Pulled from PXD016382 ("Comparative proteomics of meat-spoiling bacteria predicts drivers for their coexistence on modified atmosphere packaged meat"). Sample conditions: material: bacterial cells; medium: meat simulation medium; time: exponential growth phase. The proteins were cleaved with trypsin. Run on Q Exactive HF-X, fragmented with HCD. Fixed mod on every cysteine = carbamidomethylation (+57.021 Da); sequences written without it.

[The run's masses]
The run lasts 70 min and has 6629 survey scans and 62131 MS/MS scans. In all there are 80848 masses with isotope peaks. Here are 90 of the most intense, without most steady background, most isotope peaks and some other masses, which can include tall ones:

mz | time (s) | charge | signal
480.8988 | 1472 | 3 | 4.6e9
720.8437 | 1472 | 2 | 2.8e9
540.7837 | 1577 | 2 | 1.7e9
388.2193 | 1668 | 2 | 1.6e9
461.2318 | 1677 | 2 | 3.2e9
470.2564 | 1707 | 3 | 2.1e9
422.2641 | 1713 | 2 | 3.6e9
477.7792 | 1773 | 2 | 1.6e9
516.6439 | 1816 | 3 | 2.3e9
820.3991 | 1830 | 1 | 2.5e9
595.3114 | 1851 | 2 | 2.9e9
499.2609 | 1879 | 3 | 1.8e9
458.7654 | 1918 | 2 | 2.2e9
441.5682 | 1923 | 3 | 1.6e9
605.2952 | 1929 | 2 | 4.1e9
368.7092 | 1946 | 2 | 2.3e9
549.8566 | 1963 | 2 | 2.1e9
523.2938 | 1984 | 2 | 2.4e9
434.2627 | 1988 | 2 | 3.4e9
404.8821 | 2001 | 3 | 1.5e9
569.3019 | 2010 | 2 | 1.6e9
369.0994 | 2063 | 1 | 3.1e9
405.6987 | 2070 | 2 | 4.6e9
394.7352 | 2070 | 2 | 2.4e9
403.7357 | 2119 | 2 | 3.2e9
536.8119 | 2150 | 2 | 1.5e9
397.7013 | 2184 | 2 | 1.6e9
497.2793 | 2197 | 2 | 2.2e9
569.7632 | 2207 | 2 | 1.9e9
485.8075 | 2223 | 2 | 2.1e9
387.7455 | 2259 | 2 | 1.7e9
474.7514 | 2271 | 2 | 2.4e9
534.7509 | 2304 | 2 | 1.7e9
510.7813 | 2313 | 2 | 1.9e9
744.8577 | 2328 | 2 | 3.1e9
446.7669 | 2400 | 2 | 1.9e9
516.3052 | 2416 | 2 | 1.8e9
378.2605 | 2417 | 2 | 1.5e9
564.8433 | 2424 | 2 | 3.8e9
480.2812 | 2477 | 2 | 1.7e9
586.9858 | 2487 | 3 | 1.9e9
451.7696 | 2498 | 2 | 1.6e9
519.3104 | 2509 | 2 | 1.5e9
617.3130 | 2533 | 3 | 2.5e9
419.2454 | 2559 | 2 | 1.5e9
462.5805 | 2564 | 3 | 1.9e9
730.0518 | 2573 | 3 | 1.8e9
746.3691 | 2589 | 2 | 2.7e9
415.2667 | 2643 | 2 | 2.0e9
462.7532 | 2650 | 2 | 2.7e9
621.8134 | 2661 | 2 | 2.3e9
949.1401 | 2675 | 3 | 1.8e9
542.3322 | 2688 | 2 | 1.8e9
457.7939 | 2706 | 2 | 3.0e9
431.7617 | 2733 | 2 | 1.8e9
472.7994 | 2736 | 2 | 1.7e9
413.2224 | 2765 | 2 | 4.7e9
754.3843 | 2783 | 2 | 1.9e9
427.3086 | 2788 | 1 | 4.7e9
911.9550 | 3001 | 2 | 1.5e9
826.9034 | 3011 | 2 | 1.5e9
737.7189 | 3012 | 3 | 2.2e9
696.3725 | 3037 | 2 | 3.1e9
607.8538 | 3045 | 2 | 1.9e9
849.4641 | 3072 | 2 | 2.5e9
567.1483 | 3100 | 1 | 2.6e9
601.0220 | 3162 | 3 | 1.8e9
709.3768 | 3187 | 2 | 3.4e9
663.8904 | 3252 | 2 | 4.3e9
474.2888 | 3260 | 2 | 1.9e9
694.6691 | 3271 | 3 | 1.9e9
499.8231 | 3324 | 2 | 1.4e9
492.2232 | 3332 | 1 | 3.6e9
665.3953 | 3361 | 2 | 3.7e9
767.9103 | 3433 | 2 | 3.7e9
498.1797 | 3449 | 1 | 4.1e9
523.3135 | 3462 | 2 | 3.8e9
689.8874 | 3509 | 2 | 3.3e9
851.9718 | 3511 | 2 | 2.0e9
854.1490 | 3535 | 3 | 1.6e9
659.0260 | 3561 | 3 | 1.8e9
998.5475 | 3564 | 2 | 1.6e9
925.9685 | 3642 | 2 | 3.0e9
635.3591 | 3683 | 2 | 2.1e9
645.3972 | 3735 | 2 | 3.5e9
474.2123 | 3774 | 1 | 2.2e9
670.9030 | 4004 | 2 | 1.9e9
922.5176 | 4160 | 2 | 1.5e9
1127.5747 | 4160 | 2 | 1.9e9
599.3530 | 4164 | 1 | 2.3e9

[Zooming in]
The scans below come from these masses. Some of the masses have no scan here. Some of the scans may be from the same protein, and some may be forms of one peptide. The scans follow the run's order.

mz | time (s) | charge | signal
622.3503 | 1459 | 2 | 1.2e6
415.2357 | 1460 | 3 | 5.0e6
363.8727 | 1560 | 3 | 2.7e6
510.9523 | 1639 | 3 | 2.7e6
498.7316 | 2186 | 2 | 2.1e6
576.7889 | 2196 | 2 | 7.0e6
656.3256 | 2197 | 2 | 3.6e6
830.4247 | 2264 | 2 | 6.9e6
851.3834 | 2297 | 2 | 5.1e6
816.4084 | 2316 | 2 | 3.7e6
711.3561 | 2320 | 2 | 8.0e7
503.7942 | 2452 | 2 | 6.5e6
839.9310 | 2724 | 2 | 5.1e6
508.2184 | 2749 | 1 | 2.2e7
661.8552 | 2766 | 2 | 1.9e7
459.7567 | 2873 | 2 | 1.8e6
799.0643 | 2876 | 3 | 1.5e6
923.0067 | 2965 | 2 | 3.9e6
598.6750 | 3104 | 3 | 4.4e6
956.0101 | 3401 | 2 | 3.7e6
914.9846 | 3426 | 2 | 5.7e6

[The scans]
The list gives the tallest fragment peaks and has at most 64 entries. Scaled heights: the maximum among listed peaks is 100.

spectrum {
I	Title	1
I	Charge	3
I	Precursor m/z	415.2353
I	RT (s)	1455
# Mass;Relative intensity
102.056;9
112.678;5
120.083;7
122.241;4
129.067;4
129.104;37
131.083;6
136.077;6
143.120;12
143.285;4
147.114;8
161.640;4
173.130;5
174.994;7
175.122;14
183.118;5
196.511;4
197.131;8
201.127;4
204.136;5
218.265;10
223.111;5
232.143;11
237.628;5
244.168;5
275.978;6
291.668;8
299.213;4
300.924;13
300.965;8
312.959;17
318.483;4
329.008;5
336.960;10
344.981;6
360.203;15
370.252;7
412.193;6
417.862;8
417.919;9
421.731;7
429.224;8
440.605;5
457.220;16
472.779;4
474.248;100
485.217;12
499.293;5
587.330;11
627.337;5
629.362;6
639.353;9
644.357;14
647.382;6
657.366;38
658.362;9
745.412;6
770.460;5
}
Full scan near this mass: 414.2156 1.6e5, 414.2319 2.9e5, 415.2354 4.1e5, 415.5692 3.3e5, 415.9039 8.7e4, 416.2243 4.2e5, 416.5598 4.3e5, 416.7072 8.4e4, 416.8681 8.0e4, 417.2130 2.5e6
Peak labels: 175.122 = y1 +R | 232.143 = y2 +G | 360.203 = y3 +Q | 474.248 = y4 +N | 237.628 = y4++ | 587.330 = y5 +I | 644.357 = y6 +G | 745.412 = y7 +T | 299.213 = b3 +KVA | 370.252 = b4 +A | 499.293 = b5 +E | 657.366 = b7 +TG | 770.460 = b8 +I | 457.220 = y4-NH3 | 627.337 = y6-NH3 | 291.668 = b6-H2O++ | 639.353 = b7-H2O | 102.056 = imm E
Top hit: KVAAETGINQGR - 99%

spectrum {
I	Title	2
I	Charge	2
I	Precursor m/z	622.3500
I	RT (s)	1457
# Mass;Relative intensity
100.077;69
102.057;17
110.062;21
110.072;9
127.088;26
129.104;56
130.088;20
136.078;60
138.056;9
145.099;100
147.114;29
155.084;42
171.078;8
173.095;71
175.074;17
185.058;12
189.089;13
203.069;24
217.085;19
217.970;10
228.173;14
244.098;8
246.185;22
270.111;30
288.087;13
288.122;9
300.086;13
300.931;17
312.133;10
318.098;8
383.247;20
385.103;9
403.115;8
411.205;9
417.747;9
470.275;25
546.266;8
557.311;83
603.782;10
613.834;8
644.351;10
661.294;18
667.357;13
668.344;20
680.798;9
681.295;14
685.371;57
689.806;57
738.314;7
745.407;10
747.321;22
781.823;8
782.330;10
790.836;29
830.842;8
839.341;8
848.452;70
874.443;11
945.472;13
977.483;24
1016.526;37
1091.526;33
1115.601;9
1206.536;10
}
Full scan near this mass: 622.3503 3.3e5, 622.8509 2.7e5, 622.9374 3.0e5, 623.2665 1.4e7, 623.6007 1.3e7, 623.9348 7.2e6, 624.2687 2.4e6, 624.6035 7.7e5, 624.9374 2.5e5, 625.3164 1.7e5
Peak labels: 644.351 = y6 | 745.407 = y7 +T | 874.443 = y8 +E | 945.472 = y9 +A | 1016.526 = y10 +A | 1115.601 = y11 +V | 228.173 = b2 +KV | 613.834 = p-NH3++ | 102.057 = imm E
Top hit: KVAAETGINQGR - 90%

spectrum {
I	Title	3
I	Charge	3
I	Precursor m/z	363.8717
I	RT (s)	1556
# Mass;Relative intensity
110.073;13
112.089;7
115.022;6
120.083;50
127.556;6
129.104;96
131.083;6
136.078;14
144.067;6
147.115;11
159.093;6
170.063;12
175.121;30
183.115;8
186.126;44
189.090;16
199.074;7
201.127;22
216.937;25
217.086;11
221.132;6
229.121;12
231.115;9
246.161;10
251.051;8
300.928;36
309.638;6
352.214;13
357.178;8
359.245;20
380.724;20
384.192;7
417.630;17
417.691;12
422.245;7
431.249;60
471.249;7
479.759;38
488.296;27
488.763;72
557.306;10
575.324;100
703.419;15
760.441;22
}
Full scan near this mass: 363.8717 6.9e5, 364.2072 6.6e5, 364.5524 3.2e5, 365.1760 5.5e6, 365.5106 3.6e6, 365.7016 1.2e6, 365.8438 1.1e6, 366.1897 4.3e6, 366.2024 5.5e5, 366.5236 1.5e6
Peak labels: 175.121 = y1 +R | 246.161 = y2 +A | 359.245 = y3 +I | 575.324 = y5 +SE | 703.419 = y6 +K | 352.214 = y6++ | 760.441 = y7 +G | 380.724 = y7++ | 431.249 = y8++ +T | 488.763 = y9++ +D | 229.121 = b2 +ID | 557.306 = y5-H2O | 422.245 = y8-H2O++ | 479.759 = y9-H2O++ | 357.178 = b7-H2O++ | 201.127 = a2 | 186.126 = GK internal | 189.090 = DT-CO internal | 199.074 = DT-H2O internal | 217.086 = DT internal | 112.089 = imm R-NH3
Top hit: IDTGKSEIAR - 99%

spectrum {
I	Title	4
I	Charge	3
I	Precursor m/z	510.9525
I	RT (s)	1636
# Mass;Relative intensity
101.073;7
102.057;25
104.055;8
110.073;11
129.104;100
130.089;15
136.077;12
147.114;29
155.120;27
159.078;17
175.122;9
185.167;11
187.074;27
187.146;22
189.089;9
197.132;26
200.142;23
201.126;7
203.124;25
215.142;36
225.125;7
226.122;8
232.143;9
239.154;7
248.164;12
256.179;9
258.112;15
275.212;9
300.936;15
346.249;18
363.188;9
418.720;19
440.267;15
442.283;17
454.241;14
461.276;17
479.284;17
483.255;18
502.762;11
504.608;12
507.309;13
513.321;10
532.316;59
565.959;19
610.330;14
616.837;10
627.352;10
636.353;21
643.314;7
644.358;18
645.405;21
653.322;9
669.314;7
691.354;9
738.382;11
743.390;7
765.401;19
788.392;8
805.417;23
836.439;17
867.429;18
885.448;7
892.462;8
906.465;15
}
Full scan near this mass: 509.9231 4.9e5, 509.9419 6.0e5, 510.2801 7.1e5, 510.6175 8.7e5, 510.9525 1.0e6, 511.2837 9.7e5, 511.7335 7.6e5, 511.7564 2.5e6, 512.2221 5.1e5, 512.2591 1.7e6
Peak labels: 147.114 = y1 +K | 275.212 = y2 +K | 346.249 = y3 +A | 461.276 = y4 +D | 532.316 = y5 +A | 645.405 = y6 +I | 644.358 = y12++ | 885.448 = b8 | 129.104 = y1-H2O | 130.089 = y1-NH3 | 225.125 = b2-H2O | 610.330 = b6-H2O | 738.382 = b7-H2O | 867.429 = b8-H2O | 102.057 = a1 | 215.142 = a2 | 504.608 = p-H2O+++ | 258.112 = ADA internal | 101.073 = imm Q
Top hit: EIAKGEQEIADAKK with an M+1 precursor - 99%

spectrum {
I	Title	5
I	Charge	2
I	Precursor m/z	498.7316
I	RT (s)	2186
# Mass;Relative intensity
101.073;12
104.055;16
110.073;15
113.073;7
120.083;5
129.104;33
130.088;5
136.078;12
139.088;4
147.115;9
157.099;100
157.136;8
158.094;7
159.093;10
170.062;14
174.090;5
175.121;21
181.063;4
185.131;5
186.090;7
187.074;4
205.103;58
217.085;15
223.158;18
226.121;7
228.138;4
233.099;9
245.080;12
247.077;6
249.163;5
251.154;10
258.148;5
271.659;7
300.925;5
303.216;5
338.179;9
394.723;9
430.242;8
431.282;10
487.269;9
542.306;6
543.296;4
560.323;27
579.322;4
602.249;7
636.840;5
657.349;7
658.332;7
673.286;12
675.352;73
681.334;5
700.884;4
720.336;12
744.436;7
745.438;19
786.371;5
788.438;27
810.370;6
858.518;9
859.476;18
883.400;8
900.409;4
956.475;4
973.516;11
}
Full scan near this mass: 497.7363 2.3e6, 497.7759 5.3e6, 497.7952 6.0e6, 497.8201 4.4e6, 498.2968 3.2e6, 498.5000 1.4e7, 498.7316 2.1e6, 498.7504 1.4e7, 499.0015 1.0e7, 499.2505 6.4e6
Peak labels: 147.115 = y1 +K | 681.334 = y6 | 810.370 = y7 +E | 130.088 = y1-NH3 | 258.148 = y2-H2O | 120.083 = imm F | 159.093 = imm W
Top hit: WENSFGEK - 60%

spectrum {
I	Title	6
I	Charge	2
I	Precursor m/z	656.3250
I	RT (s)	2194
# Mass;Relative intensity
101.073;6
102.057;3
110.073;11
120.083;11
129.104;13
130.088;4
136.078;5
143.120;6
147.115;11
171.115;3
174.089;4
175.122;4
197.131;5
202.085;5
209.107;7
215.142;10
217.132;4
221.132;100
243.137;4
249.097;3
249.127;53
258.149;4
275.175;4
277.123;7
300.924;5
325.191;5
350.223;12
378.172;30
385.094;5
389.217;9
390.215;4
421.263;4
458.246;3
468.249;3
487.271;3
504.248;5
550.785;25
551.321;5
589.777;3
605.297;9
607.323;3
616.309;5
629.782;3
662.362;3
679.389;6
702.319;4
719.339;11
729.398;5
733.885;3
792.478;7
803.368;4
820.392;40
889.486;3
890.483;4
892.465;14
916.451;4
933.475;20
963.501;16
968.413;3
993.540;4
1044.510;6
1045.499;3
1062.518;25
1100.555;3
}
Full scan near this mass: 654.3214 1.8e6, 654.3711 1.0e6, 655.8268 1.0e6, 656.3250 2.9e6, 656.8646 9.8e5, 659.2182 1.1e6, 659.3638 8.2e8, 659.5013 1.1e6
Peak labels: 147.115 = y1 +K | 275.175 = y2 +Q | 389.217 = y3 +N | 504.248 = y4 +D | 605.297 = y5 +T | 719.339 = y6 +N | 820.392 = y7 +T | 933.475 = y8 +I | 1062.518 = y9 +E | 249.127 = b2 +TF | 378.172 = b3 +E | 129.104 = y1-H2O | 130.088 = y1-NH3 | 258.149 = y2-NH3 | 702.319 = y6-NH3 | 803.368 = y7-NH3 | 916.451 = y8-NH3 | 1044.510 = y9-H2O | 1045.499 = y9-NH3 | 221.132 = a2 | 197.131 = IT-H2O internal | 215.142 = IT internal | 243.137 = EI internal | 277.123 = FE internal | 101.073 = imm Q | 102.057 = imm E | 120.083 = imm F
Top hit: TFEITNTDNQK with an M+1 precursor - 99%

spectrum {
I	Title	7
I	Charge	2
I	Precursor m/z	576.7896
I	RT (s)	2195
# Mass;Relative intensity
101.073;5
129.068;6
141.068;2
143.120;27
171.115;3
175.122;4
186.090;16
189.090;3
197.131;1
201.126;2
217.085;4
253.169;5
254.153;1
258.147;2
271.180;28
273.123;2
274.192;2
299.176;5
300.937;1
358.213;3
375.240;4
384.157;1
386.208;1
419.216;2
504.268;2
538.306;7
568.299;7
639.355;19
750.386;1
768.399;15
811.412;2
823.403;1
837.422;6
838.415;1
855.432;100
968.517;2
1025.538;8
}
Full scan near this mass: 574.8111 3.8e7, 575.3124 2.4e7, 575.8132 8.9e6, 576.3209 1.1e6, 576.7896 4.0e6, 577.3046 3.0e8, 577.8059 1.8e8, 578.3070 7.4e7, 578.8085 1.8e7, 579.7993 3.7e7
Peak labels: 823.403 = y8 | 217.085 = b2 +SE | 189.090 = a2
Top hit: SELDAGQASFK - 60%

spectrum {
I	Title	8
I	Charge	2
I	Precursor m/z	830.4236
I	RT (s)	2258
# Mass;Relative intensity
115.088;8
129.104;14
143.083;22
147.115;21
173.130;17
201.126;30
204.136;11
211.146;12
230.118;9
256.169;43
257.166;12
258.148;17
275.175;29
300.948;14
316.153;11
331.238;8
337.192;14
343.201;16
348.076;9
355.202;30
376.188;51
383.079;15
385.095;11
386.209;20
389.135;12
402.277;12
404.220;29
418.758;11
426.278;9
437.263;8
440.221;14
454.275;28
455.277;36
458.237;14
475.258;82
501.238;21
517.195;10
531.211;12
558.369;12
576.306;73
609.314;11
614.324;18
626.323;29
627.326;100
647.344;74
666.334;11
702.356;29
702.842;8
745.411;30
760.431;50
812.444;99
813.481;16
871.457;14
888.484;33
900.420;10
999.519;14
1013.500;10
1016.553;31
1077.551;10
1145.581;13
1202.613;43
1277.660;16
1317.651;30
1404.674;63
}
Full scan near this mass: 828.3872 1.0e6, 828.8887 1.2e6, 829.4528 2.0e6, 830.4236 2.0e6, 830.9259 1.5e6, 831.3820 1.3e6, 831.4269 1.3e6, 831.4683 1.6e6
Peak labels: 147.115 = y1 +K | 275.175 = y2 +Q | 404.220 = y3 +E | 475.258 = y4 +A | 576.306 = y5 +T | 647.344 = y6 +A | 760.431 = y7 +L | 888.484 = y8 +Q | 1016.553 = y9 +Q | 1145.581 = y10 +E | 1202.613 = y11 +G | 1317.651 = y12 +D | 1404.674 = y13 +S | 702.842 = y13++ | 143.083 = b2 +AA | 256.169 = b3 +I | 343.201 = b4 +S | 458.237 = b5 +D | 900.420 = b9 | 1013.500 = b10 +L | 129.104 = y1-H2O | 257.166 = y2-H2O | 258.148 = y2-NH3 | 386.209 = y3-H2O | 871.457 = y8-NH3 | 999.519 = y9-NH3 | 440.221 = b5-H2O | 115.088 = a2 | 173.130 = IS-CO internal | 201.126 = IS internal | 316.153 = ISD internal | 389.135 = SDGE internal
Top hit: AAISDGEQQLATAEQK - 99%

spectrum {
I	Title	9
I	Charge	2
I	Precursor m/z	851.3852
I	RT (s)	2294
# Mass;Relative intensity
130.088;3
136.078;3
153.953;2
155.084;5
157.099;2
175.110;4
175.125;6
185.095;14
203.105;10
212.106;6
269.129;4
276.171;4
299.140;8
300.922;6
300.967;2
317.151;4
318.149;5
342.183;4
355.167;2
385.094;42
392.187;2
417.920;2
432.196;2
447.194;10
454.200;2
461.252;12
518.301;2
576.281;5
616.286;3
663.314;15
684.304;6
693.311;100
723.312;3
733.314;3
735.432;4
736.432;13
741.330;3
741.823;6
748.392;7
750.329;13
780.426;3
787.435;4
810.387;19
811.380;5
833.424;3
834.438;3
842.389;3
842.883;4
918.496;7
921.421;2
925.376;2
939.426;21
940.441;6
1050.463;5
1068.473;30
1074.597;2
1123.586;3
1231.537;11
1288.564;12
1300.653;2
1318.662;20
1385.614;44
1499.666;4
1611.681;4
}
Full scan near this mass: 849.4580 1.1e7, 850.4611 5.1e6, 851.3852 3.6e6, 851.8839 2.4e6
Peak labels: 276.171 = y2 +TR | 461.252 = y4 +NA | 576.281 = y5 +D | 663.314 = y6 +S | 810.387 = y7 +F | 939.426 = y8 +E | 1068.473 = y9 +E | 1231.537 = y10 +Y | 1288.564 = y11 +G | 1385.614 = y12 +P | 693.311 = y12++ | 1499.666 = y13 +N | 750.329 = y13++ | 203.105 = b2 +TT | 317.151 = b3 +N | 921.421 = y8-H2O | 1050.463 = y9-H2O | 684.304 = y12-H2O++ | 741.330 = y13-H2O++ | 741.823 = y13-NH3++ | 185.095 = b2-H2O | 299.140 = b3-H2O | 454.200 = b5-NH3 | 616.286 = b6-H2O | 175.110 = a2 | 155.084 = PG internal | 212.106 = NP internal | 269.129 = NPG internal | 318.149 = PGY internal | 432.196 = NPGY internal | 447.194 = PGYE internal | 723.312 = PGYEEF internal | 136.078 = imm Y
Top hit: TTNPGYEEFSDNATR - 99%

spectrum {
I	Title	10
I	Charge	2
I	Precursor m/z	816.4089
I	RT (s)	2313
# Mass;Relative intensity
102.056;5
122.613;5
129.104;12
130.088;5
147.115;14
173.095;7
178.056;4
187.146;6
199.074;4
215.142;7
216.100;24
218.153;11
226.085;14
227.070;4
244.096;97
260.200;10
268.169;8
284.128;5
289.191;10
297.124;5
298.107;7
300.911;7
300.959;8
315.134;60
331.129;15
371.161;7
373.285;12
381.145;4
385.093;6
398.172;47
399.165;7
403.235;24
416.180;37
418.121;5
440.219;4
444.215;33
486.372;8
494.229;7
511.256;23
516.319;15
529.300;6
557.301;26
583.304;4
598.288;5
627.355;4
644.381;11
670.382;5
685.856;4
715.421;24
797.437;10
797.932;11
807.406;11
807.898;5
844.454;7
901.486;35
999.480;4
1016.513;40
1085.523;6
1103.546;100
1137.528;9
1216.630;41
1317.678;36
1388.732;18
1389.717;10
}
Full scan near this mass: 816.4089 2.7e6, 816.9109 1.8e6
Peak labels: 147.115 = y1 +K | 218.153 = y2 +A | 289.191 = y3 +A | 403.235 = y4 +N | 516.319 = y5 +L | 644.381 = y6 +Q | 715.421 = y7 +A | 901.486 = y9 +GE | 1016.513 = y10 +D | 1103.546 = y11 +S | 1216.630 = y12 +L | 1317.678 = y13 +T | 244.096 = b2 +NE | 315.134 = b3 +A | 416.180 = b4 +T | 129.104 = y1-H2O | 130.088 = y1-NH3 | 627.355 = y6-NH3 | 999.480 = y10-NH3 | 685.856 = y14-H2O++ | 226.085 = b2-H2O | 227.070 = b2-NH3 | 297.124 = b3-H2O | 298.107 = b3-NH3 | 398.172 = b4-H2O | 511.256 = b5-H2O | 598.288 = b6-H2O | 216.100 = a2 | 807.406 = p-H2O++ | 807.898 = p-NH3++ | 173.095 = AT internal | 187.146 = TL-CO internal | 215.142 = TL internal | 102.056 = imm E
Top hit: NEATLSDGEAQLNAAK - 99%

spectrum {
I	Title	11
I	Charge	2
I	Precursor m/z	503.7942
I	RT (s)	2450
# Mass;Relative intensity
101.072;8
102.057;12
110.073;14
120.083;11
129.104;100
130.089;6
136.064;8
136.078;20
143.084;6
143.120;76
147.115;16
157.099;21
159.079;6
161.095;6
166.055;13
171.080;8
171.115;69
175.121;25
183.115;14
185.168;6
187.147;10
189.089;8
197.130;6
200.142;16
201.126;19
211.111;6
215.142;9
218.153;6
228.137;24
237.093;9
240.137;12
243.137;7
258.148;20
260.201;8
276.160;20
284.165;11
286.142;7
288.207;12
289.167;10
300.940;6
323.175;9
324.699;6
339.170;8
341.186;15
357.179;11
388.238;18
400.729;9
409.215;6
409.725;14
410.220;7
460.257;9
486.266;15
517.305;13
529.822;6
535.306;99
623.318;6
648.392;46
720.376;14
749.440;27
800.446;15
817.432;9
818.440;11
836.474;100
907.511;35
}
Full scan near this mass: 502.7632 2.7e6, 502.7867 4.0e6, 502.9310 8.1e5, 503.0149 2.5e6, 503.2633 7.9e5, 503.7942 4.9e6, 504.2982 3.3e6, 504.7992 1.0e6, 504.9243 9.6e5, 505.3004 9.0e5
Peak labels: 175.121 = y1 +R | 289.167 = y2 +N | 388.238 = y3 +V | 535.306 = y4 +F | 648.392 = y5 +I | 324.699 = y5++ | 749.440 = y6 +T | 836.474 = y7 +S | 907.511 = y8 +A | 171.115 = b2 +VA | 258.148 = b3 +S | 240.137 = b3-H2O | 341.186 = b4-H2O | 143.120 = a2 | 159.079 = AS internal | 161.095 = ST-CO internal | 171.080 = ST-H2O internal | 187.147 = TI-CO internal | 189.089 = ST internal | 197.130 = TI-H2O internal | 215.142 = TI internal | 120.083 = imm F
Top hit: VASTIFVNR - 99%
Probable second peptide in the scan: GVEVQAVHFHSPPYTSPR (4+), giving 157.099 = b2 | 286.142 = b3 | 460.257 = y4 | 720.376 = y6 | 817.432 = y7

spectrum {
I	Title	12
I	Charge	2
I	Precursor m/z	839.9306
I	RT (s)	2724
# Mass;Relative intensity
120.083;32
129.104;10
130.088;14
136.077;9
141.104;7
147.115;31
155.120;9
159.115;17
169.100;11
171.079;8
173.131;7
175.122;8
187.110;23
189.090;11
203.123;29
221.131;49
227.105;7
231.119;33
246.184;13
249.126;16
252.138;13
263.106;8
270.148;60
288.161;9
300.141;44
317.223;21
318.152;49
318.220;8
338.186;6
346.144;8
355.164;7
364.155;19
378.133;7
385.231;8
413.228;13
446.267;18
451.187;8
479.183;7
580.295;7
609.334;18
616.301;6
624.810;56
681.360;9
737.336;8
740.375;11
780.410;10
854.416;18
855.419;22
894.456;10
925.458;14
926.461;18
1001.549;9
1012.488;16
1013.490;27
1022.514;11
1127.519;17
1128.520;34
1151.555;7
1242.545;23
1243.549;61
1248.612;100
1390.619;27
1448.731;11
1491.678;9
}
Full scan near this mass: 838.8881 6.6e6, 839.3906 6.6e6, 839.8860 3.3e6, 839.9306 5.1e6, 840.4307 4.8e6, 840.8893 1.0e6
Peak labels: 175.122 = y1 +R | 338.186 = y2 +Y | 580.295 = y4 +NQ | 780.410 = y6 +SL | 894.456 = y7 +N | 1022.514 = y8 +Q | 1151.555 = y9 +E | 1248.612 = y10 +P | 624.810 = y10++ | 1448.731 = y12 +SL | 231.119 = b2 +VM | 318.152 = b3 +S | 616.301 = y10-NH3++ | 300.141 = b3-H2O | 413.228 = b4-H2O | 203.123 = a2 | 355.164 = PEQ internal | 136.077 = imm Y
Top hit: VMSLPEQNSLNQYR - 99%
Probable second peptide in the scan: VSTFDDSANMYEAVK (2+), giving 147.115 = y1 | 187.110 = b2 | 246.184 = y2 | 288.161 = b3 | 317.223 = y3 | 446.267 = y4 | 609.334 = y5 | 740.375 = y6 | 854.416 = y7 | 925.458 = y8 | 1012.488 = y9 | 1127.519 = y10 | 1242.545 = y11

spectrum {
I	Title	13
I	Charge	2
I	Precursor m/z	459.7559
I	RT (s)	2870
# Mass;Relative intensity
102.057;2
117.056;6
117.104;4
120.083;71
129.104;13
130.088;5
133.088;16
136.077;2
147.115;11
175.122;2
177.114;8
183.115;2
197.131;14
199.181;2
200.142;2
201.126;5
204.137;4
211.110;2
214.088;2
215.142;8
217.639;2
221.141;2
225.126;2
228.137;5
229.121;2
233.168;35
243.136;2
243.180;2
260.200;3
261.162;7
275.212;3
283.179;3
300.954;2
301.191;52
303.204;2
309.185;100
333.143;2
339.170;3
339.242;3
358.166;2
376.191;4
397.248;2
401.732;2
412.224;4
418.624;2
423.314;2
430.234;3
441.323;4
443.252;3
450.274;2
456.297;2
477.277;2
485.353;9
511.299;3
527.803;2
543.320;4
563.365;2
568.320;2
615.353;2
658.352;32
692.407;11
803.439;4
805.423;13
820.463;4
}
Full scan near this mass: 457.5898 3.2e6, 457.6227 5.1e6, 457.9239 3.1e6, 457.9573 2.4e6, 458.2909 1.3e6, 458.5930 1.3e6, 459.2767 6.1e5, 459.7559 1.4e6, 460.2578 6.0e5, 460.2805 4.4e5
Peak labels: 147.115 = y1 +K | 204.137 = y2 +G | 301.191 = y3 +P | 430.234 = y4 +E | 543.320 = y5 +L | 658.352 = y6 +D | 805.423 = y7 +F | 261.162 = b2 +LF | 376.191 = b3 +D | 129.104 = y1-H2O | 130.088 = y1-NH3 | 283.179 = y3-H2O | 412.224 = y4-H2O | 233.168 = a2 | 201.126 = DL-CO internal | 215.142 = LE-CO internal | 225.126 = LE-H2O internal | 229.121 = DL internal | 243.136 = LE internal | 358.166 = DLE internal | 102.057 = imm E | 120.083 = imm F
Top hit: LFDLEPGK - 99%

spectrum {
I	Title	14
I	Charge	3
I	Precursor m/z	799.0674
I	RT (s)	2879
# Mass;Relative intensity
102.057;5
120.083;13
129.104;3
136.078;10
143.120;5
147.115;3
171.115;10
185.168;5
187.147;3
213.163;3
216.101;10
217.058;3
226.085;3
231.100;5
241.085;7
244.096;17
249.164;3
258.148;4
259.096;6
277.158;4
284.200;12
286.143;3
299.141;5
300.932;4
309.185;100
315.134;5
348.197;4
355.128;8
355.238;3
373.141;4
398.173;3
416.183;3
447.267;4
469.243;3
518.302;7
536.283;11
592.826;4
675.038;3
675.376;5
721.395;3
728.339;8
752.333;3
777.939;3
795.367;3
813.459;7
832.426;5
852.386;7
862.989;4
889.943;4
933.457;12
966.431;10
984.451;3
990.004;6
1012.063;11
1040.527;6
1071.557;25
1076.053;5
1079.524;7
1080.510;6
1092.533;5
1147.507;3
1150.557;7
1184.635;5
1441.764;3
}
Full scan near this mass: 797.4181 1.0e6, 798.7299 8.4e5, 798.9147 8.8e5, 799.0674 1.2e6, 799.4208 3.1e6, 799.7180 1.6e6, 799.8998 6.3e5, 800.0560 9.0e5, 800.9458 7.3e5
Peak labels: 147.115 = y1 +K | 832.426 = y15++ | 889.943 = y16++ +D | 933.457 = y17++ +S | 990.004 = y18++ +L | 1040.527 = y19++ +T | 1076.053 = y20++ +A | 244.096 = b2 +NE | 315.134 = b3 +A | 416.183 = b4 +T | 129.104 = y1-H2O | 226.085 = b2-H2O | 398.173 = b4-H2O | 216.101 = a2 | 373.141 = DGEA internal | 102.057 = imm E | 120.083 = imm F
Top hit: NEATLSDGEAQLNAAKEEFQTK with an M+1 precursor - 90%

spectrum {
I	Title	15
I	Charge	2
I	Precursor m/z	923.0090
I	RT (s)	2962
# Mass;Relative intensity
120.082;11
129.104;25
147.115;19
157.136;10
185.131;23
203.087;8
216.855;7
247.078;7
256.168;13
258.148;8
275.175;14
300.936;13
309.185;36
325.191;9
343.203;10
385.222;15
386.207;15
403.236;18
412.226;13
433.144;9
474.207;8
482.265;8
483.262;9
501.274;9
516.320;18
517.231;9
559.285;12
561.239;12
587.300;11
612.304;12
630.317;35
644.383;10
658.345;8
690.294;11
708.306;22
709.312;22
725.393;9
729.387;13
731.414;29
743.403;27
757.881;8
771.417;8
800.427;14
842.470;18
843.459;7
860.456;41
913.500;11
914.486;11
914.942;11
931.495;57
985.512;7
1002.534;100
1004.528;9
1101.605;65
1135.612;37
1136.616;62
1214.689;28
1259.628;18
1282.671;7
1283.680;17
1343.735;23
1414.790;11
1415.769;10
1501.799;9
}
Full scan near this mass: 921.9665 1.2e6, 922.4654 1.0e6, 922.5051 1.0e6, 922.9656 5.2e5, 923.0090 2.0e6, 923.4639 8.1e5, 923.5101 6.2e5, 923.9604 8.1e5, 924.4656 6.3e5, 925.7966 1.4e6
Peak labels: 147.115 = y1 +K | 275.175 = y2 +Q | 403.236 = y3 +Q | 516.320 = y4 +L | 644.383 = y5 +Q | 731.414 = y6 +S | 860.456 = y7 +E | 931.495 = y8 +A | 1002.534 = y9 +A | 1101.605 = y10 +V | 1214.689 = y11 +L | 1343.735 = y12 +E | 1501.799 = y14 +SA | 185.131 = b2 +LA | 256.168 = b3 +A | 343.203 = b4 +S | 501.274 = b6 +SA | 630.317 = b7 +E | 743.403 = b8 +L | 842.470 = b9 +V | 129.104 = y1-H2O | 258.148 = y2-NH3 | 385.222 = y3-H2O | 386.207 = y3-NH3 | 985.512 = y9-NH3 | 325.191 = b4-H2O | 412.226 = b5-H2O | 483.262 = b6-H2O | 612.304 = b7-H2O | 725.393 = b8-H2O | 157.136 = a2
Top hit: LAASSAELVAAESQLQQK with an M+1 precursor - 99%

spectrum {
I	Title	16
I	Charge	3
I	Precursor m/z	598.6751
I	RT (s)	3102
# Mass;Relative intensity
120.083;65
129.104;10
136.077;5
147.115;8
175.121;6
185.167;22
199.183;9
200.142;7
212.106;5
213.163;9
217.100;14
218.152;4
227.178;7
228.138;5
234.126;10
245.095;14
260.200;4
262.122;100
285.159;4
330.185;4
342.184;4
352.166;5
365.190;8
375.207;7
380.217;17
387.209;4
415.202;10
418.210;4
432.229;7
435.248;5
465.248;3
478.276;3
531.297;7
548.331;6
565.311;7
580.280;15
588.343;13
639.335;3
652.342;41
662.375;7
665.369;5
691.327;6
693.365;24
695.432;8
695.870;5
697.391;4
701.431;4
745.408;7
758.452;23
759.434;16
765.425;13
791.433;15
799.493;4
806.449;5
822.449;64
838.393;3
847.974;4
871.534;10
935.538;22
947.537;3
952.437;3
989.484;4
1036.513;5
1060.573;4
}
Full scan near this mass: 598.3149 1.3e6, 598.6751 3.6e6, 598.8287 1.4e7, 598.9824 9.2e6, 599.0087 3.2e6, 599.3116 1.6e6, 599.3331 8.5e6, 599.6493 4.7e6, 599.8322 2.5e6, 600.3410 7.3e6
Peak labels: 147.115 = y1 +K | 260.200 = y2 +L | 697.391 = y12++ | 791.433 = y14++ +ST | 847.974 = y15++ +L | 213.163 = b2 +VL | 129.104 = y1-H2O | 185.167 = a2 | 136.077 = imm Y
Top hit: VLSTYGLDKEDISILK - 90%
Probable second peptide in the scan: FNIGISSLM[Oxidation]AK (2+), giving 218.152 = y2 | 262.122 = b2 | 365.190 = y3 | 375.207 = b3 | 432.229 = b4 | 478.276 = y4 | 565.311 = y5 | 652.342 = y6 | 765.425 = y7 | 822.449 = y8 | 935.538 = y9

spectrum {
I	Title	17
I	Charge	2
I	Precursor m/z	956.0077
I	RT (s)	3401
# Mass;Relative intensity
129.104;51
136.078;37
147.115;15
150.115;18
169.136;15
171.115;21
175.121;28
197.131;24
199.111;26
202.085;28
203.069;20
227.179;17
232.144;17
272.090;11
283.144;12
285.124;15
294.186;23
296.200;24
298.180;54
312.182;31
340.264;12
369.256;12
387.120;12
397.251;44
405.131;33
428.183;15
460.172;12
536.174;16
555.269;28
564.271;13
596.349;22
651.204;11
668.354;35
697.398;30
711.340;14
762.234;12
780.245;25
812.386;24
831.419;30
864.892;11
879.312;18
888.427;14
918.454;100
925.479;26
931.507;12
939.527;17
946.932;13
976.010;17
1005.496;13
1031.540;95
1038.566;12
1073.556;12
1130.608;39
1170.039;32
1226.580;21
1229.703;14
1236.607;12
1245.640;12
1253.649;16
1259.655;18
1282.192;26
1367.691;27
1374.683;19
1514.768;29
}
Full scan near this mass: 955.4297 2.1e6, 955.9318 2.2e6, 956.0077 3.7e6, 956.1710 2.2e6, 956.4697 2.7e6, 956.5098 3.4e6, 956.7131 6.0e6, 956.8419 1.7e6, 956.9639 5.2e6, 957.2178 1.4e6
Peak labels: 147.115 = y1 +K | 564.271 = y5 | 711.340 = y6 +F | 812.386 = y7 +T | 925.479 = y8 +L | 1038.566 = y9 +L | 1253.649 = y11 +SQ | 1367.691 = y12 +N | 1514.768 = y13 +F | 199.111 = b2 +TP | 298.180 = b3 +V | 397.251 = b4 +V | 129.104 = y1-H2O | 171.115 = a2 | 369.256 = a4 | 296.200 = PVV internal
Top hit: TPVVFNSQLLTFNESSK - 99%
Probable second peptide in the scan: ILLVDIDAQGNATSGLGVR (2+), giving 175.121 = y1 | 227.179 = b2 | 340.264 = b3 | 931.507 = y10 | 1130.608 = y12 | 1245.640 = y13

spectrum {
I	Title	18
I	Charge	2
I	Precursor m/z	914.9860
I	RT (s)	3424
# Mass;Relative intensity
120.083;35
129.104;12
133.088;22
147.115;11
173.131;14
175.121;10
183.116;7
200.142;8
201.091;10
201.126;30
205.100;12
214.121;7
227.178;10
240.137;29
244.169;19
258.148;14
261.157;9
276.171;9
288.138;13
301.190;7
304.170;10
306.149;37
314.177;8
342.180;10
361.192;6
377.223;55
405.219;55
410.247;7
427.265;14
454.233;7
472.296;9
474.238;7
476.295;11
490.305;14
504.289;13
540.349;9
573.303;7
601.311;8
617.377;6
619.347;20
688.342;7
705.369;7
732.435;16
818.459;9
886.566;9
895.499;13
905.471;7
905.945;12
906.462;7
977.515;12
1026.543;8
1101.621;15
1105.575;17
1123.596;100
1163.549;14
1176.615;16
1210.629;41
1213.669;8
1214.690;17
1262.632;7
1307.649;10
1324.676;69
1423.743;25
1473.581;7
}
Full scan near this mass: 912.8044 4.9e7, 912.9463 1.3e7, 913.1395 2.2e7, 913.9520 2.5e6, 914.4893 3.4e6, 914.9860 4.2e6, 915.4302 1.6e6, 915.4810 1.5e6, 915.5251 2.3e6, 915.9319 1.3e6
Peak labels: 175.121 = y1 +R | 276.171 = y2 +T | 490.305 = y4 +TL | 619.347 = y5 +E | 732.435 = y6 +I | 895.499 = y7 +Y | 1026.543 = y8 +M | 1123.596 = y9 +P | 1210.629 = y10 +S | 1324.676 = y11 +N | 1423.743 = y12 +V | 201.126 = b2 +VT | 258.148 = b3 +G | 405.219 = b4 +F | 504.289 = b5 +V | 705.369 = b7 +NS | 472.296 = y4-H2O | 1307.649 = y11-NH3 | 183.116 = b2-H2O | 240.137 = b3-H2O | 601.311 = b6-NH3 | 688.342 = b7-NH3 | 173.131 = a2 | 377.223 = a4 | 476.295 = a5 | 905.471 = p-H2O++ | 205.100 = GF internal | 214.121 = VN internal | 288.138 = TGF-H2O internal | 304.170 = GFV internal | 306.149 = TGF internal | 361.192 = FVN internal | 120.083 = imm F
Top hit: VTGFVNSPMYIETLTR with an M+1 precursor - 99%

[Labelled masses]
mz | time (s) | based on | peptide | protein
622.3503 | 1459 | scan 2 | KVAAETGINQGR | FtsX-like permease family protein (A0AAW9K4I5)
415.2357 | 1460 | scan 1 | KVAAETGINQGR | FtsX-like permease family protein (A0AAW9K4I5)
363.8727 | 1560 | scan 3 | IDTGKSEIAR | FtsX-like permease family protein (A0AAW9K4I5)
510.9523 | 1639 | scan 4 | EIAKGEQEIADAKK with an M+1 precursor | FtsX-like permease family protein (A0AAW9K4I5)
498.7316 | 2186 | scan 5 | WENSFGEK (uncertain) | FtsX-like permease family protein (A0AAW9K4I5), if the peptide is right
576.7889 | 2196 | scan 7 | SELDAGQASFK (uncertain) | FtsX-like permease family protein (A0AAW9K4I5), if the peptide is right
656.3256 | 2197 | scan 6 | TFEITNTDNQK with an M+1 precursor | FtsX-like permease family protein (A0AAW9K4I5)
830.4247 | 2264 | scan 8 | AAISDGEQQLATAEQK | FtsX-like permease family protein (A0AAW9K4I5)
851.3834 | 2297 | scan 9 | TTNPGYEEFSDNATR | FtsX-like permease family protein (A0AAW9K4I5)
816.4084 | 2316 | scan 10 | NEATLSDGEAQLNAAK | FtsX-like permease family protein (A0AAW9K4I5)
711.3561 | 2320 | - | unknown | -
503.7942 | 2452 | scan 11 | VASTIFVNR | FtsX-like permease family protein (A0AAW9K4I5)
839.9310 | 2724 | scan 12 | VMSLPEQNSLNQYR | FtsX-like permease family protein (A0AAW9K4I5)
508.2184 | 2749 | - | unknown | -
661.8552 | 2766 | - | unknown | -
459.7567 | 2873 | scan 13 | LFDLEPGK | FtsX-like permease family protein (A0AAW9K4I5)
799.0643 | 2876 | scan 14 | NEATLSDGEAQLNAAKEEFQTK with an M+1 precursor | FtsX-like permease family protein (A0AAW9K4I5)
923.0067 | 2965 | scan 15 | LAASSAELVAAESQLQQK with an M+1 precursor | FtsX-like permease family protein (A0AAW9K4I5)
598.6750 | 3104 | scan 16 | VLSTYGLDKEDISILK | FtsX-like permease family protein (A0AAW9K4I5)
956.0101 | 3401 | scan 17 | TPVVFNSQLLTFNESSK | FtsX-like permease family protein (A0AAW9K4I5)
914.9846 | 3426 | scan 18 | VTGFVNSPMYIETLTR with an M+1 precursor | FtsX-like permease family protein (A0AAW9K4I5)

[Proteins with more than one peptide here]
- Scans 1, 2, 3, 4, 6, 8, 9, 10, 11, 12, 13, 14, 15, 16, 17 and 18: 15 peptides of FtsX-like permease family protein (RAK27_01070, A0AAW9K4I5). These scans cover residues 63-78, 104-117, 170-185, 277-292, 325-368, 432-449, 523-536, 552-566, 870-888, 918-934 and 949-957 of its 1101 residues. Scans 5 and 7 may belong here too.